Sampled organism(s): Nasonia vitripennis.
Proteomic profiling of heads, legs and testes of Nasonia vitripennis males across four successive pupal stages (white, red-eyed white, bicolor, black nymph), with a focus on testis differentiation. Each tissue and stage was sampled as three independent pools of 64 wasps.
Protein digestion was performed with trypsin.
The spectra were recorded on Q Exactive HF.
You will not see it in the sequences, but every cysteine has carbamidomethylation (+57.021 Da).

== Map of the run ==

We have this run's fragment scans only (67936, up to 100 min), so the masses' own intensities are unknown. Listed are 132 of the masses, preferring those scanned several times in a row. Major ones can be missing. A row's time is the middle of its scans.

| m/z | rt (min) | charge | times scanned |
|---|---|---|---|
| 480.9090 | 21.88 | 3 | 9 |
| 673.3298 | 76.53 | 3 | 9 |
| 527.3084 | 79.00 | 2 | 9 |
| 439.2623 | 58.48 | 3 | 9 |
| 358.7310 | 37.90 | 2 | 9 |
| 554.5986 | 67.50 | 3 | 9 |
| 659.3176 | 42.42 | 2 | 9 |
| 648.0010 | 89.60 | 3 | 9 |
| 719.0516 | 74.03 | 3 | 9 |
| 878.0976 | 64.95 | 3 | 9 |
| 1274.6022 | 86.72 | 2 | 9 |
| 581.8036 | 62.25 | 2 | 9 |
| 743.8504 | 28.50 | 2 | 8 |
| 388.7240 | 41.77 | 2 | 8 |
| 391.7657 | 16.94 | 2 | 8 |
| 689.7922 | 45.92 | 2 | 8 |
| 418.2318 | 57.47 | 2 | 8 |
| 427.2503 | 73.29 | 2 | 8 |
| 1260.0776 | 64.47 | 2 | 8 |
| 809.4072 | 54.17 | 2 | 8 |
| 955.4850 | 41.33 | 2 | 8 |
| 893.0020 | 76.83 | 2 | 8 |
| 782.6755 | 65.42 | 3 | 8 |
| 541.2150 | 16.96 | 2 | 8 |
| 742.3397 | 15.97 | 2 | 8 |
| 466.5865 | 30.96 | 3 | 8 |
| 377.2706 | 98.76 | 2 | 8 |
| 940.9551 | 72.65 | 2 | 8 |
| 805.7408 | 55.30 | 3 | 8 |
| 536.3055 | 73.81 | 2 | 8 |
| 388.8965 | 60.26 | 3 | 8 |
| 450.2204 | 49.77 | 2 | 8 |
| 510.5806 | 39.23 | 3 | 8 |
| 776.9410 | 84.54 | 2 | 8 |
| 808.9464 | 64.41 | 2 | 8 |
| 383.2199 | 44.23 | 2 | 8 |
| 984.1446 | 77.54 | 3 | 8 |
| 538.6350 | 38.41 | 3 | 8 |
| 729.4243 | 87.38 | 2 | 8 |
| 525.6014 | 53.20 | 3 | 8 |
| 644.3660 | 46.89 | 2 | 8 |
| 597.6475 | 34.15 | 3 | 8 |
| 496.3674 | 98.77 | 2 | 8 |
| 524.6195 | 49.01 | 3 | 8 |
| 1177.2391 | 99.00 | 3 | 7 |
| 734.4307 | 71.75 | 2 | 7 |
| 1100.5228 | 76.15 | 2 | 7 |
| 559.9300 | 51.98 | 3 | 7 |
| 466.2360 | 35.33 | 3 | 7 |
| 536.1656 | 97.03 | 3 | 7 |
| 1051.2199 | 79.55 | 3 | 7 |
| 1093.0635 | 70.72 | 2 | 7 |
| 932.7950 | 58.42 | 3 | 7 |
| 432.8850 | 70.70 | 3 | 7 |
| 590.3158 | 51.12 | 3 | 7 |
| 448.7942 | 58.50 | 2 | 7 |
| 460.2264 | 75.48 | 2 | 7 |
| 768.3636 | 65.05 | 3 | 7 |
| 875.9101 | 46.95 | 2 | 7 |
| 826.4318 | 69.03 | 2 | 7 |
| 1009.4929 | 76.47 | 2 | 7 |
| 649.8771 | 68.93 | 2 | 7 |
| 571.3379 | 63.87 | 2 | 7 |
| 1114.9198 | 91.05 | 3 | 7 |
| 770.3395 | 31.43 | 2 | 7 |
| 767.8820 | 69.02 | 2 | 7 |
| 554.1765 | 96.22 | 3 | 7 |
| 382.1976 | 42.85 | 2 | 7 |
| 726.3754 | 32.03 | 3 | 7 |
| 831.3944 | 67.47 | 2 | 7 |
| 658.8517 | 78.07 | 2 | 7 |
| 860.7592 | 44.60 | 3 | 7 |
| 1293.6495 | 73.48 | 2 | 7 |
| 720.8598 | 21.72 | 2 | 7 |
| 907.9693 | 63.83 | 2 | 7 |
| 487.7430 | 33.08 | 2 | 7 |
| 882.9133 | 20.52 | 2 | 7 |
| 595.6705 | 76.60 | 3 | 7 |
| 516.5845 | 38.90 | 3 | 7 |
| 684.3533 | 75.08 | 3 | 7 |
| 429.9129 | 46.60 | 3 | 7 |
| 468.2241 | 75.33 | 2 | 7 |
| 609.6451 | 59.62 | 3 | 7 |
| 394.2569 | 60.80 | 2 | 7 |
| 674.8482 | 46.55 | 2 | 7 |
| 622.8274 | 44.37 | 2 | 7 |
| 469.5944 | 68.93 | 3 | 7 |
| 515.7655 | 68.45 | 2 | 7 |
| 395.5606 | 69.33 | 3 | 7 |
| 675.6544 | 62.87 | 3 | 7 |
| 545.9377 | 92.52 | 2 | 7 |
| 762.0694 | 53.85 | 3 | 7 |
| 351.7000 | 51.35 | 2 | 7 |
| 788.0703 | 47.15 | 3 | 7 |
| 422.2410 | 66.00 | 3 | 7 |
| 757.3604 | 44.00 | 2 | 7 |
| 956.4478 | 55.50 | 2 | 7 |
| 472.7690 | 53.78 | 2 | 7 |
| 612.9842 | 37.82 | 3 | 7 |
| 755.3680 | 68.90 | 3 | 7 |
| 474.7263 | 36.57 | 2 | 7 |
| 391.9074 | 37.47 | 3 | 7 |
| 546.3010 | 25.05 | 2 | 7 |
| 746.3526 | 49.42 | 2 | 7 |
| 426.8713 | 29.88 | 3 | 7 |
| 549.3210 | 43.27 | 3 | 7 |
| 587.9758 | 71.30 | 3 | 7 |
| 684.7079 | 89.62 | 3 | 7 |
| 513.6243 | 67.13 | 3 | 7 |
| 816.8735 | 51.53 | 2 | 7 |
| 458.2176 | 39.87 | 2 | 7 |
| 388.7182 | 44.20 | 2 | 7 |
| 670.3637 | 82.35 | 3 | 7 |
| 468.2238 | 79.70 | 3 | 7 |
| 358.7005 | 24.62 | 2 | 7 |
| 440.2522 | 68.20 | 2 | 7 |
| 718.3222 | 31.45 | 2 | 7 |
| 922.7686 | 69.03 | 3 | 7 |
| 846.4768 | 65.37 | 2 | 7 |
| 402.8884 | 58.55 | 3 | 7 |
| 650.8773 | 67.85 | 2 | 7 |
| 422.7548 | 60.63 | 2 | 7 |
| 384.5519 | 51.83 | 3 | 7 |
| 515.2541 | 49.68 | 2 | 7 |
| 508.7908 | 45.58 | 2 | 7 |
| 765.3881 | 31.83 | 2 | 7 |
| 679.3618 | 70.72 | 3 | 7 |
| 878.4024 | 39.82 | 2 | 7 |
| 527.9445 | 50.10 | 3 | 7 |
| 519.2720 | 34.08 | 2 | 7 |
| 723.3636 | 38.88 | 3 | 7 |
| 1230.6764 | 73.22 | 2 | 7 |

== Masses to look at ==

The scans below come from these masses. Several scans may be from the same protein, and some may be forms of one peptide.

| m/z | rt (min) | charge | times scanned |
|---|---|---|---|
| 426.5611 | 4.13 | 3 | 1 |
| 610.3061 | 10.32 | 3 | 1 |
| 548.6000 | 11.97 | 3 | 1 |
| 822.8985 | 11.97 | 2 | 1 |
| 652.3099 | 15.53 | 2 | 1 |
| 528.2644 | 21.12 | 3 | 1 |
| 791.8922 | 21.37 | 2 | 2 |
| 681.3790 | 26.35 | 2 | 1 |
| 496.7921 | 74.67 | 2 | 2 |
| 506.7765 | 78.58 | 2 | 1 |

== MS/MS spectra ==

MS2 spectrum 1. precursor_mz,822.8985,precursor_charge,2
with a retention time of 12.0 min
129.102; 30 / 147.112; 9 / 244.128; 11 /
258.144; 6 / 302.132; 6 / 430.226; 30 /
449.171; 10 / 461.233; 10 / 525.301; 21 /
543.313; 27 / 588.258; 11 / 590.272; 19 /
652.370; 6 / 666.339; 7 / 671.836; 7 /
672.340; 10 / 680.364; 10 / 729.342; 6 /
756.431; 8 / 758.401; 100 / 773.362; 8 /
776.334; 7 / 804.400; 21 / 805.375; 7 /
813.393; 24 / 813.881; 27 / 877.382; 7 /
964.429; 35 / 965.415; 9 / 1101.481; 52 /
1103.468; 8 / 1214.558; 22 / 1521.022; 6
Putative IDs: {"VSDKIHSTADEANEK via the M+1 peak": "secure, 99%"}
Matched peaks: 147.112 -> y1; 461.233 -> y4; 590.272 -> y5; 776.334 -> y7; 877.382 -> y8; 964.429 -> y9; 1101.481 -> y10; 1214.558 -> y11; 671.836 -> y12 2+; 729.342 -> y13 2+; 302.132 -> b3; 430.226 -> b4; 543.313 -> b5; 680.364 -> b6; 129.102 -> y1-H2O; 258.144 -> y2-H2O; 525.301 -> b5-H2O; 652.370 -> a6; 813.393 -> precursor-H2O 2+; 813.881 -> precursor-NH3 2+; 244.128 -> int DK; 672.340 -> y12 2+ M+1

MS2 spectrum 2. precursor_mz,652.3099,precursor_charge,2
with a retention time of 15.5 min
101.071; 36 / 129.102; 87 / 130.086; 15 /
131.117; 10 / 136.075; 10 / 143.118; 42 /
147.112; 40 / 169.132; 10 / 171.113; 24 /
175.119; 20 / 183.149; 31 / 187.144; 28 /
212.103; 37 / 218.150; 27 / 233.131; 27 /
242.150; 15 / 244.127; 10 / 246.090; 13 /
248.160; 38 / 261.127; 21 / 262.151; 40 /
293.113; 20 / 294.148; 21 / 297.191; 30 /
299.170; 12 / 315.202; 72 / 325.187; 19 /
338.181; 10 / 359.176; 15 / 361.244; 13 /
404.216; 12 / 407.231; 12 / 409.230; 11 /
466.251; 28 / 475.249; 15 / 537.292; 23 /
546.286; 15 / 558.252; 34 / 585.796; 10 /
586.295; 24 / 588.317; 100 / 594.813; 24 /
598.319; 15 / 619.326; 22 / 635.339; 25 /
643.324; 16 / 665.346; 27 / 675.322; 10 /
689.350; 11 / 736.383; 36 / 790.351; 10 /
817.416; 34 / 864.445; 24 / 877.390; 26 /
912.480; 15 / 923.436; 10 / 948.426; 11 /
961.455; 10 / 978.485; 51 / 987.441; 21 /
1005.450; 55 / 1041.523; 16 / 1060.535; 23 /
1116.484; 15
Putative IDs: {"AVQGASDEAAADAK": "secure, 99%"}
Matched peaks: 147.112 -> y1; 218.150 -> y2; 404.216 -> y4; 475.249 -> y5; 546.286 -> y6; 675.322 -> y7; 790.351 -> y8; 877.390 -> y9; 948.426 -> y10; 1005.450 -> y11; 171.113 -> b2; 299.170 -> b3; 129.102 -> y1-H2O; 130.086 -> y1-NH3; 987.441 -> y11-H2O; 1116.484 -> y12-NH3; 558.252 -> y12-H2O 2+; 338.181 -> b4-H2O; 143.118 -> a2; 101.071 -> Imm-Q
Further peaks fit a co-eluting peptide: GGPINQAQAGPHR [z=2] - 175.119 -> y1; 212.103 -> b3; 325.187 -> b4; 409.230 -> y3; 466.251 -> y4; 537.292 -> y5; 665.346 -> y6; 736.383 -> y7; 864.445 -> y8; 978.485 -> y9

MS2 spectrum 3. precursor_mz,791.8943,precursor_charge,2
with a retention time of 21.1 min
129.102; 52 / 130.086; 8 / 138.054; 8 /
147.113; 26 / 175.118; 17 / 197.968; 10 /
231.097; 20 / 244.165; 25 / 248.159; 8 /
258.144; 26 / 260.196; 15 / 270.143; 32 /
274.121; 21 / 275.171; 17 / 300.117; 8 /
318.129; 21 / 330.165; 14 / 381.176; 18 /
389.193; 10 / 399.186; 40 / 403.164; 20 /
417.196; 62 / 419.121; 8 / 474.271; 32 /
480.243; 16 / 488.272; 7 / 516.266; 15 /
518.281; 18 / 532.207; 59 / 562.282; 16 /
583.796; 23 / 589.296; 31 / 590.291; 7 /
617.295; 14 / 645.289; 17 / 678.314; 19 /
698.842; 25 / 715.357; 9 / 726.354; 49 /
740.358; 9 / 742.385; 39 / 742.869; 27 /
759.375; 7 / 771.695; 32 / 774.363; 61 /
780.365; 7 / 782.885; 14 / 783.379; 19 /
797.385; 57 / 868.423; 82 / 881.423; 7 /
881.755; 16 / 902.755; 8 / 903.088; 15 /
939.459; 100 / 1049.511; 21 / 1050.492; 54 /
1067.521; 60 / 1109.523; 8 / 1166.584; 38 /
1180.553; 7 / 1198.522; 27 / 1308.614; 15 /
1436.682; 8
Putative IDs: {"VSTEVQAAAHDAQQK": "secure, 99%"}
Matched peaks: 147.113 -> y1; 275.171 -> y2; 474.271 -> y4; 589.296 -> y5; 726.354 -> y6; 797.385 -> y7; 868.423 -> y8; 939.459 -> y9; 1067.521 -> y10; 1166.584 -> y11; 583.796 -> y11 2+; 698.842 -> y13 2+; 417.196 -> b4; 516.266 -> b5; 715.357 -> b7; 1109.523 -> b11; 1180.553 -> b12; 1308.614 -> b13; 1436.682 -> b14; 129.102 -> y1-H2O; 130.086 -> y1-NH3; 258.144 -> y2-NH3; 780.365 -> y7-NH3; 1049.511 -> y10-H2O; 1050.492 -> y10-NH3; 270.143 -> b3-H2O; 399.186 -> b4-H2O; 488.272 -> a5; 782.885 -> precursor-H2O 2+; 783.379 -> precursor-NH3 2+; 231.097 -> int TE; 300.117 -> int STE-H2O; 318.129 -> int STE; 330.165 -> int TEV

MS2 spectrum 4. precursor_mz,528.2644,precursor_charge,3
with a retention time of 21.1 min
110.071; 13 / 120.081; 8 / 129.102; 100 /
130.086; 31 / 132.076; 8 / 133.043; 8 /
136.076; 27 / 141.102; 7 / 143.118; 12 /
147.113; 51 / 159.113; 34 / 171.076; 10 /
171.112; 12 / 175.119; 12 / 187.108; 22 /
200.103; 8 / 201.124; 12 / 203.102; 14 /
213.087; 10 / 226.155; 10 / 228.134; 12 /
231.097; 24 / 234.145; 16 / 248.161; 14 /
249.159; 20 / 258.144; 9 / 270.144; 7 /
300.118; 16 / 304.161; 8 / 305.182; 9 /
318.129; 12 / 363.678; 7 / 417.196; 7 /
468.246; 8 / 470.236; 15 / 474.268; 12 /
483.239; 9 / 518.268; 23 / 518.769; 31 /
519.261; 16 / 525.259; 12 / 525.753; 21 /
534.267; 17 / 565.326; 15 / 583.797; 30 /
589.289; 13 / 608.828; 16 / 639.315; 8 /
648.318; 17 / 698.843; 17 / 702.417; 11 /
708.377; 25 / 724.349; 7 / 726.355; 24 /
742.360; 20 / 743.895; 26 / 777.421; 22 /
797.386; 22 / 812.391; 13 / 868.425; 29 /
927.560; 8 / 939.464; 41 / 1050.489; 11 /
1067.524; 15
Same neutral mass as scan 3, at another charge and at about the same time. Recurring here: scan 3's y5, y6, y7, y8, y9, y10, y11 2+ and y13 2+.
Putative IDs: {"VSTEVQAAAHDAQQK": "secure, 99%"}
Matched peaks: 147.113 -> y1; 474.268 -> y4; 589.289 -> y5; 726.355 -> y6; 363.678 -> y6 2+; 797.386 -> y7; 868.425 -> y8; 939.464 -> y9; 470.236 -> y9 2+; 1067.524 -> y10; 534.267 -> y10 2+; 583.797 -> y11 2+; 648.318 -> y12 2+; 698.843 -> y13 2+; 742.360 -> y14 2+; 187.108 -> b2; 417.196 -> b4; 129.102 -> y1-H2O; 130.086 -> y1-NH3; 258.144 -> y2-NH3; 1050.489 -> y10-NH3; 525.259 -> y10-H2O 2+; 525.753 -> y10-NH3 2+; 639.315 -> y12-H2O 2+; 270.144 -> b3-H2O; 159.113 -> a2; 200.103 -> int QA; 203.102 -> int TE-CO; 213.087 -> int TE-H2O; 228.134 -> int VQ; 231.097 -> int TE; 300.118 -> int STE-H2O; 318.129 -> int STE; 110.071 -> Imm-H

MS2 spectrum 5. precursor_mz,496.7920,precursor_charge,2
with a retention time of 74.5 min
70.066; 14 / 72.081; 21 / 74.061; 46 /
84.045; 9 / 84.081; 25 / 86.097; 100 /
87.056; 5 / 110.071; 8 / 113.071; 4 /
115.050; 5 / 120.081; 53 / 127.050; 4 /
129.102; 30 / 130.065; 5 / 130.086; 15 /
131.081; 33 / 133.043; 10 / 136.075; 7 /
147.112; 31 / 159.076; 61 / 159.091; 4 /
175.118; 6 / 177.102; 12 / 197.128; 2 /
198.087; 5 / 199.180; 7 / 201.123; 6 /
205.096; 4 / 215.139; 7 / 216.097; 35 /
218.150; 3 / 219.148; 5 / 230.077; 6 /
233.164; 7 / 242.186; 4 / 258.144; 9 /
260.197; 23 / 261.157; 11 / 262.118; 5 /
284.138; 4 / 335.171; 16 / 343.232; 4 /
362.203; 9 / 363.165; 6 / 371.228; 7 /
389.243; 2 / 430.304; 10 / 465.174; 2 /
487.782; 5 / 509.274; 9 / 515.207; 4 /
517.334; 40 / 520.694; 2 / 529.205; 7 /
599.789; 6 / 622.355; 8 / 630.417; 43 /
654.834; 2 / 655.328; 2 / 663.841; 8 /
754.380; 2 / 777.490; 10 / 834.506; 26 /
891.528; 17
Putative IDs: {"TGGFLSGILK": "secure, 99%"}
Matched peaks: 147.112 -> y1; 260.197 -> y2; 430.304 -> y4; 517.334 -> y5; 630.417 -> y6; 777.490 -> y7; 389.243 -> y7 2+; 834.506 -> y8; 891.528 -> y9; 159.076 -> b2; 216.097 -> b3; 363.165 -> b4; 129.102 -> y1-H2O; 130.086 -> y1-NH3; 242.186 -> y2-H2O; 198.087 -> b3-H2O; 74.061 -> a1; 131.081 -> a2; 335.171 -> a4; 487.782 -> precursor-H2O 2+; 87.056 -> int GG-CO; 115.050 -> int GG; 177.102 -> int GF-CO; 201.123 -> int LS; 205.096 -> int GF; 233.164 -> int FL-CO; 258.144 -> int LSG; 261.157 -> int FL; 262.118 -> int GGF; 371.228 -> int LSGI; 84.081 -> Imm-K-NH3; 86.097 -> Imm-L/I; 120.081 -> Imm-F

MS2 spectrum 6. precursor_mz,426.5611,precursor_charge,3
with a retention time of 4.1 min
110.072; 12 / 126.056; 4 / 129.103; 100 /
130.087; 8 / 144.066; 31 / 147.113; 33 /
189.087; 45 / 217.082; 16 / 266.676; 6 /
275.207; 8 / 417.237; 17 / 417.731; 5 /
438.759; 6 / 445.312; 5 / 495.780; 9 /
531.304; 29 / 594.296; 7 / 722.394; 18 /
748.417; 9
Putative IDs: {"DTANKTDSAVKK": "secure, 99%"}
Matched peaks: 147.113 -> y1; 275.207 -> y2; 445.312 -> y4; 266.676 -> y5 2+; 748.417 -> y7; 438.759 -> y8 2+; 495.780 -> y9 2+; 531.304 -> y10 2+; 217.082 -> b2; 129.103 -> y1-H2O; 130.087 -> y1-NH3; 189.087 -> a2

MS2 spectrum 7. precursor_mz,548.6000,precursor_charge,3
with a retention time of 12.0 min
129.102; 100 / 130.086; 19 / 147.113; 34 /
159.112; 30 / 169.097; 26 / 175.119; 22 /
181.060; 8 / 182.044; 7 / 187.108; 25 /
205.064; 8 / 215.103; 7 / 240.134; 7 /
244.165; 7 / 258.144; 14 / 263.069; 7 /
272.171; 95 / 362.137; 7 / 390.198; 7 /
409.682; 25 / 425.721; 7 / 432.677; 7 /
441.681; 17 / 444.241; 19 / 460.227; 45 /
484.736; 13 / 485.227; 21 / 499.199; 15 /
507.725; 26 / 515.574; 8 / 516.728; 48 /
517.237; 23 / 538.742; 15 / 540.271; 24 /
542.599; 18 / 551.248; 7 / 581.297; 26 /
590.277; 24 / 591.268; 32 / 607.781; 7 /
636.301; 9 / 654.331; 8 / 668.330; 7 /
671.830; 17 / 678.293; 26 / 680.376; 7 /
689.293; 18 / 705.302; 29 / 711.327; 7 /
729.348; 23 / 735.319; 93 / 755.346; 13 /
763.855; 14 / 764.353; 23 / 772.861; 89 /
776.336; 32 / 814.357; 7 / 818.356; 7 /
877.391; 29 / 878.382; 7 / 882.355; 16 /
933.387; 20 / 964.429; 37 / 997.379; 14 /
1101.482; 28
Putative IDs: {"VSDKIHSTADEANEK": "secure, 99%"}
Matched peaks: 147.113 -> y1; 390.198 -> y3; 590.277 -> y5; 705.302 -> y6; 776.336 -> y7; 877.391 -> y8; 964.429 -> y9; 1101.482 -> y10; 551.248 -> y10 2+; 607.781 -> y11 2+; 671.830 -> y12 2+; 729.348 -> y13 2+; 772.861 -> y14 2+; 515.574 -> y14 3+; 187.108 -> b2; 680.376 -> b6; 129.102 -> y1-H2O; 130.086 -> y1-NH3; 258.144 -> y2-H2O; 763.855 -> y14-H2O 2+; 764.353 -> y14-NH3 2+; 169.097 -> b2-H2O; 425.721 -> b8-H2O 2+; 159.112 -> a2; 542.599 -> precursor-H2O 3+; 444.241 -> int SDKI

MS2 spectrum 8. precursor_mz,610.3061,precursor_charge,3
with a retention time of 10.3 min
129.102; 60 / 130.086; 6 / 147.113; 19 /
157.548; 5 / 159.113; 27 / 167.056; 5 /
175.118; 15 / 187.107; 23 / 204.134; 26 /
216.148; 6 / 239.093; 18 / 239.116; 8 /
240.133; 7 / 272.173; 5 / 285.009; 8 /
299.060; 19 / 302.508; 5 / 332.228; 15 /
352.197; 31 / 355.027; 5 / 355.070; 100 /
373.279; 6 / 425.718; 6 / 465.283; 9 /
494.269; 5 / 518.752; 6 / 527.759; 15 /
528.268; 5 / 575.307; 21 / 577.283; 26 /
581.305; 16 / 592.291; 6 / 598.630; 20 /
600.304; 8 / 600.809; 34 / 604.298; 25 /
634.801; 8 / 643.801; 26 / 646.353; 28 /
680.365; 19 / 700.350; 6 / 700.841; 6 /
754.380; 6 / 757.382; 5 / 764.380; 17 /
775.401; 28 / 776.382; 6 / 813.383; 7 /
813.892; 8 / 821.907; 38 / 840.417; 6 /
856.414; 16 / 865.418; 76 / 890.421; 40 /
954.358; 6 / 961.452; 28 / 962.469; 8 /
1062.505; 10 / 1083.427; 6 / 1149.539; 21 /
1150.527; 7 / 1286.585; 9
Compared with scan 7, the neutral mass is about 185.12 Da heavier. Shared peaks include that scan's b2, b6 and y1. Moved by the same mass: scan 7's y3 to 575.307 (y5 here), y5 to 775.401 (y7 here), y6 to 890.421 (y8 here), y7 to 961.452 (y9 here), y8 to 1062.505 (y10 here).
Putative IDs: {"VSDKIHSTADEANEKGK": "secure, 99%"}
Matched peaks: 147.113 -> y1; 204.134 -> y2; 332.228 -> y3; 575.307 -> y5; 646.353 -> y6; 775.401 -> y7; 890.421 -> y8; 961.452 -> y9; 1062.505 -> y10; 1149.539 -> y11; 1286.585 -> y12; 643.801 -> y12 2+; 700.350 -> y13 2+; 764.380 -> y14 2+; 821.907 -> y15 2+; 865.418 -> y16 2+; 577.283 -> y16 3+; 187.107 -> b2; 680.365 -> b6; 527.759 -> b10 2+; 592.291 -> b11 2+; 813.383 -> b15 2+; 129.102 -> y1-H2O; 130.086 -> y1-NH3; 757.382 -> y7-H2O; 634.801 -> y12-H2O 2+; 856.414 -> y16-H2O 2+; 425.718 -> b8-H2O 2+; 518.752 -> b10-H2O 2+; 159.113 -> a2; 604.298 -> precursor-H2O 3+; 494.269 -> int DKIH

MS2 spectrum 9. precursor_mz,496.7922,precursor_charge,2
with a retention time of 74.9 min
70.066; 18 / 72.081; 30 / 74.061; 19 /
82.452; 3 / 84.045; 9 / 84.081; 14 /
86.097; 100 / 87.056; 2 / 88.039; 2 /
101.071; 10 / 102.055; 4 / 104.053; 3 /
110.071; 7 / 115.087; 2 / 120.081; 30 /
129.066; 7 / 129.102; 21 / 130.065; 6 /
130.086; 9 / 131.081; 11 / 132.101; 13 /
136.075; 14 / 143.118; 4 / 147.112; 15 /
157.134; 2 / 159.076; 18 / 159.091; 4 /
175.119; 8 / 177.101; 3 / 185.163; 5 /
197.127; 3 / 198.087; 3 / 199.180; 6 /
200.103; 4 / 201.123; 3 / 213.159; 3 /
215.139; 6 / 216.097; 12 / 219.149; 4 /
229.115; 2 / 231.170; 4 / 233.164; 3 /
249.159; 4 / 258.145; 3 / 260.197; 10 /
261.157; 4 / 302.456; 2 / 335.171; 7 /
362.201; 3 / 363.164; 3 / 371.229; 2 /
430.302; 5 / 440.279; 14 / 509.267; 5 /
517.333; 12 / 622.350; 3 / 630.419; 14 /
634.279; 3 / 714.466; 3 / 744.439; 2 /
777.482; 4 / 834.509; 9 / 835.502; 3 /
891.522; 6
Same precursor as scan 5 and at about the same time. Shared peaks include that scan's y1, y2, y4, y5, y6, y7, y8 and y9.
Putative IDs: {"TGGFLSGILK": "secure, 99%"}
Matched peaks: 147.112 -> y1; 260.197 -> y2; 430.302 -> y4; 517.333 -> y5; 630.419 -> y6; 777.482 -> y7; 834.509 -> y8; 891.522 -> y9; 159.076 -> b2; 216.097 -> b3; 363.164 -> b4; 129.102 -> y1-H2O; 130.086 -> y1-NH3; 198.087 -> b3-H2O; 74.061 -> a1; 131.081 -> a2; 335.171 -> a4; 201.123 -> int LS; 233.164 -> int FL-CO; 258.145 -> int LSG; 261.157 -> int FL; 371.229 -> int LSGI; 84.081 -> Imm-K-NH3; 86.097 -> Imm-L/I; 120.081 -> Imm-F

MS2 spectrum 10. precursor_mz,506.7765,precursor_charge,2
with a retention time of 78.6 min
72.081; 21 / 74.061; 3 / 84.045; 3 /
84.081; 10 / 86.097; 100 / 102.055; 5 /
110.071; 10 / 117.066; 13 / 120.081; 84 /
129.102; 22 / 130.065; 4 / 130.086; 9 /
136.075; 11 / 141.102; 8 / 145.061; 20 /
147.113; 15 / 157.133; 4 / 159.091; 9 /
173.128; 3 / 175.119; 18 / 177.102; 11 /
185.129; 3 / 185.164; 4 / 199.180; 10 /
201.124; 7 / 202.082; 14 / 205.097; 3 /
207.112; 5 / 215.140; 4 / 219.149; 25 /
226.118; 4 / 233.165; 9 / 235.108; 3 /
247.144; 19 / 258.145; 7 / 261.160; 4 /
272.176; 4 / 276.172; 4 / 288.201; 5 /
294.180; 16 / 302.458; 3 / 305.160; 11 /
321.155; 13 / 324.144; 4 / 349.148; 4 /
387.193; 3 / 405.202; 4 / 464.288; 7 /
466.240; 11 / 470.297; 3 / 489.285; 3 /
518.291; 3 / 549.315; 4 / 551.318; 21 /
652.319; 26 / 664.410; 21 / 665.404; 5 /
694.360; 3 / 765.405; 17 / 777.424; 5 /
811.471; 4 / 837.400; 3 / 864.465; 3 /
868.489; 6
Putative IDs: {"SGGFLSGIFK": "secure, 99%"}
Matched peaks: 147.113 -> y1; 294.180 -> y2; 464.288 -> y4; 551.318 -> y5; 811.471 -> y7; 868.489 -> y8; 145.061 -> b2; 202.082 -> b3; 349.148 -> b4; 129.102 -> y1-H2O; 130.086 -> y1-NH3; 276.172 -> y2-H2O; 117.066 -> a2; 321.155 -> a4; 173.128 -> int LS-CO; 177.102 -> int GF-CO; 201.124 -> int LS; 205.097 -> int GF; 233.165 -> int FL-CO; 258.145 -> int LSG; 261.160 -> int FL; 84.081 -> Imm-K-NH3; 86.097 -> Imm-L/I; 120.081 -> Imm-F

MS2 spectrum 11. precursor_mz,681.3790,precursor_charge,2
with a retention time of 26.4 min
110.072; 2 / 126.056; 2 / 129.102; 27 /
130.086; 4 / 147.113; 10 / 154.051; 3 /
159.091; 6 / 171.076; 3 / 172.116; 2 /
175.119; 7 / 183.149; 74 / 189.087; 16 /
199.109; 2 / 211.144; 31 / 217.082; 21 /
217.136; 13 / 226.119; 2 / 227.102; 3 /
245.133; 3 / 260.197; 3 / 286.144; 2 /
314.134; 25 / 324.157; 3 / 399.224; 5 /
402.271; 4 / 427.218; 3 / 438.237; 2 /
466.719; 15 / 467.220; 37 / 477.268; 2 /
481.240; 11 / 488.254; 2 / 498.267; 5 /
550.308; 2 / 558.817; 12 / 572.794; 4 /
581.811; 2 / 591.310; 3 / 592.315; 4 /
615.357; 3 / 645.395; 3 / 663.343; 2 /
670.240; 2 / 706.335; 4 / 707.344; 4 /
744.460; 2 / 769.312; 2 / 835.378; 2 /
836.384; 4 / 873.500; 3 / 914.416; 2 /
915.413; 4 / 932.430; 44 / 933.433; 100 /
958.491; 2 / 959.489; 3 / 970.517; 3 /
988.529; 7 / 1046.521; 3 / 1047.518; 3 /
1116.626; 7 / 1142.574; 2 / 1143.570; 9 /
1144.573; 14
Putative IDs: {"MIKDEVKDAALK via the M+1 peak": "probable, 90%"}
Matched peaks: 147.113 -> y1; 260.197 -> y2; 402.271 -> y4; 645.395 -> y6; 744.460 -> y7; 873.500 -> y8; 988.529 -> y9; 1116.626 -> y10; 558.817 -> y10 2+; 615.357 -> y11 2+; 245.133 -> b2; 488.254 -> b4; 959.489 -> b8; 129.102 -> y1-H2O; 130.086 -> y1-NH3; 970.517 -> y9-H2O; 550.308 -> y10-NH3 2+; 217.136 -> a2

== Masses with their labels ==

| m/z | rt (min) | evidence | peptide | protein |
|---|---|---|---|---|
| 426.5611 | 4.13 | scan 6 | DTANKTDSAVKK | Ankyrin-2-like (A0A7M7Q4M8) |
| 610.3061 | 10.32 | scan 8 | VSDKIHSTADEANEKGK | Ankyrin-2-like (A0A7M7Q4M8) |
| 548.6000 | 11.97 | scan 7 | VSDKIHSTADEANEK | Ankyrin-2-like (A0A7M7Q4M8) |
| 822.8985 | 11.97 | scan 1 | VSDKIHSTADEANEK via the M+1 peak | Ankyrin-2-like (A0A7M7Q4M8) |
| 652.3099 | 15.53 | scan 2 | AVQGASDEAAADAK | Ankyrin-2-like (A0A7M7Q4M8) |
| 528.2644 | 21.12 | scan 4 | VSTEVQAAAHDAQQK | Ankyrin-2-like (A0A7M7Q4M8) |
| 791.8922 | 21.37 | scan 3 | VSTEVQAAAHDAQQK | Ankyrin-2-like (A0A7M7Q4M8) |
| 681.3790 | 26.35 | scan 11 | MIKDEVKDAALK via the M+1 peak | Ankyrin-2-like (A0A7M7Q4M8) |
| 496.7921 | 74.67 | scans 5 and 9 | TGGFLSGILK | Ankyrin-2-like (A0A7M7Q4M8) |
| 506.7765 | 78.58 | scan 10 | SGGFLSGIFK | Ankyrin-2-like (A0A7M7Q4M8) |

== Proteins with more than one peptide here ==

- Scans 1, 2, 3, 4, 5, 6, 7, 8, 9, 10 and 11: 8 peptides of Ankyrin-2-like (A0A7M7Q4M8). These scans cover residues 2361-2370, 2411-2424, 2488-2502, 2509-2520, 2525-2534 and 2594-2622 of its 7638 residues.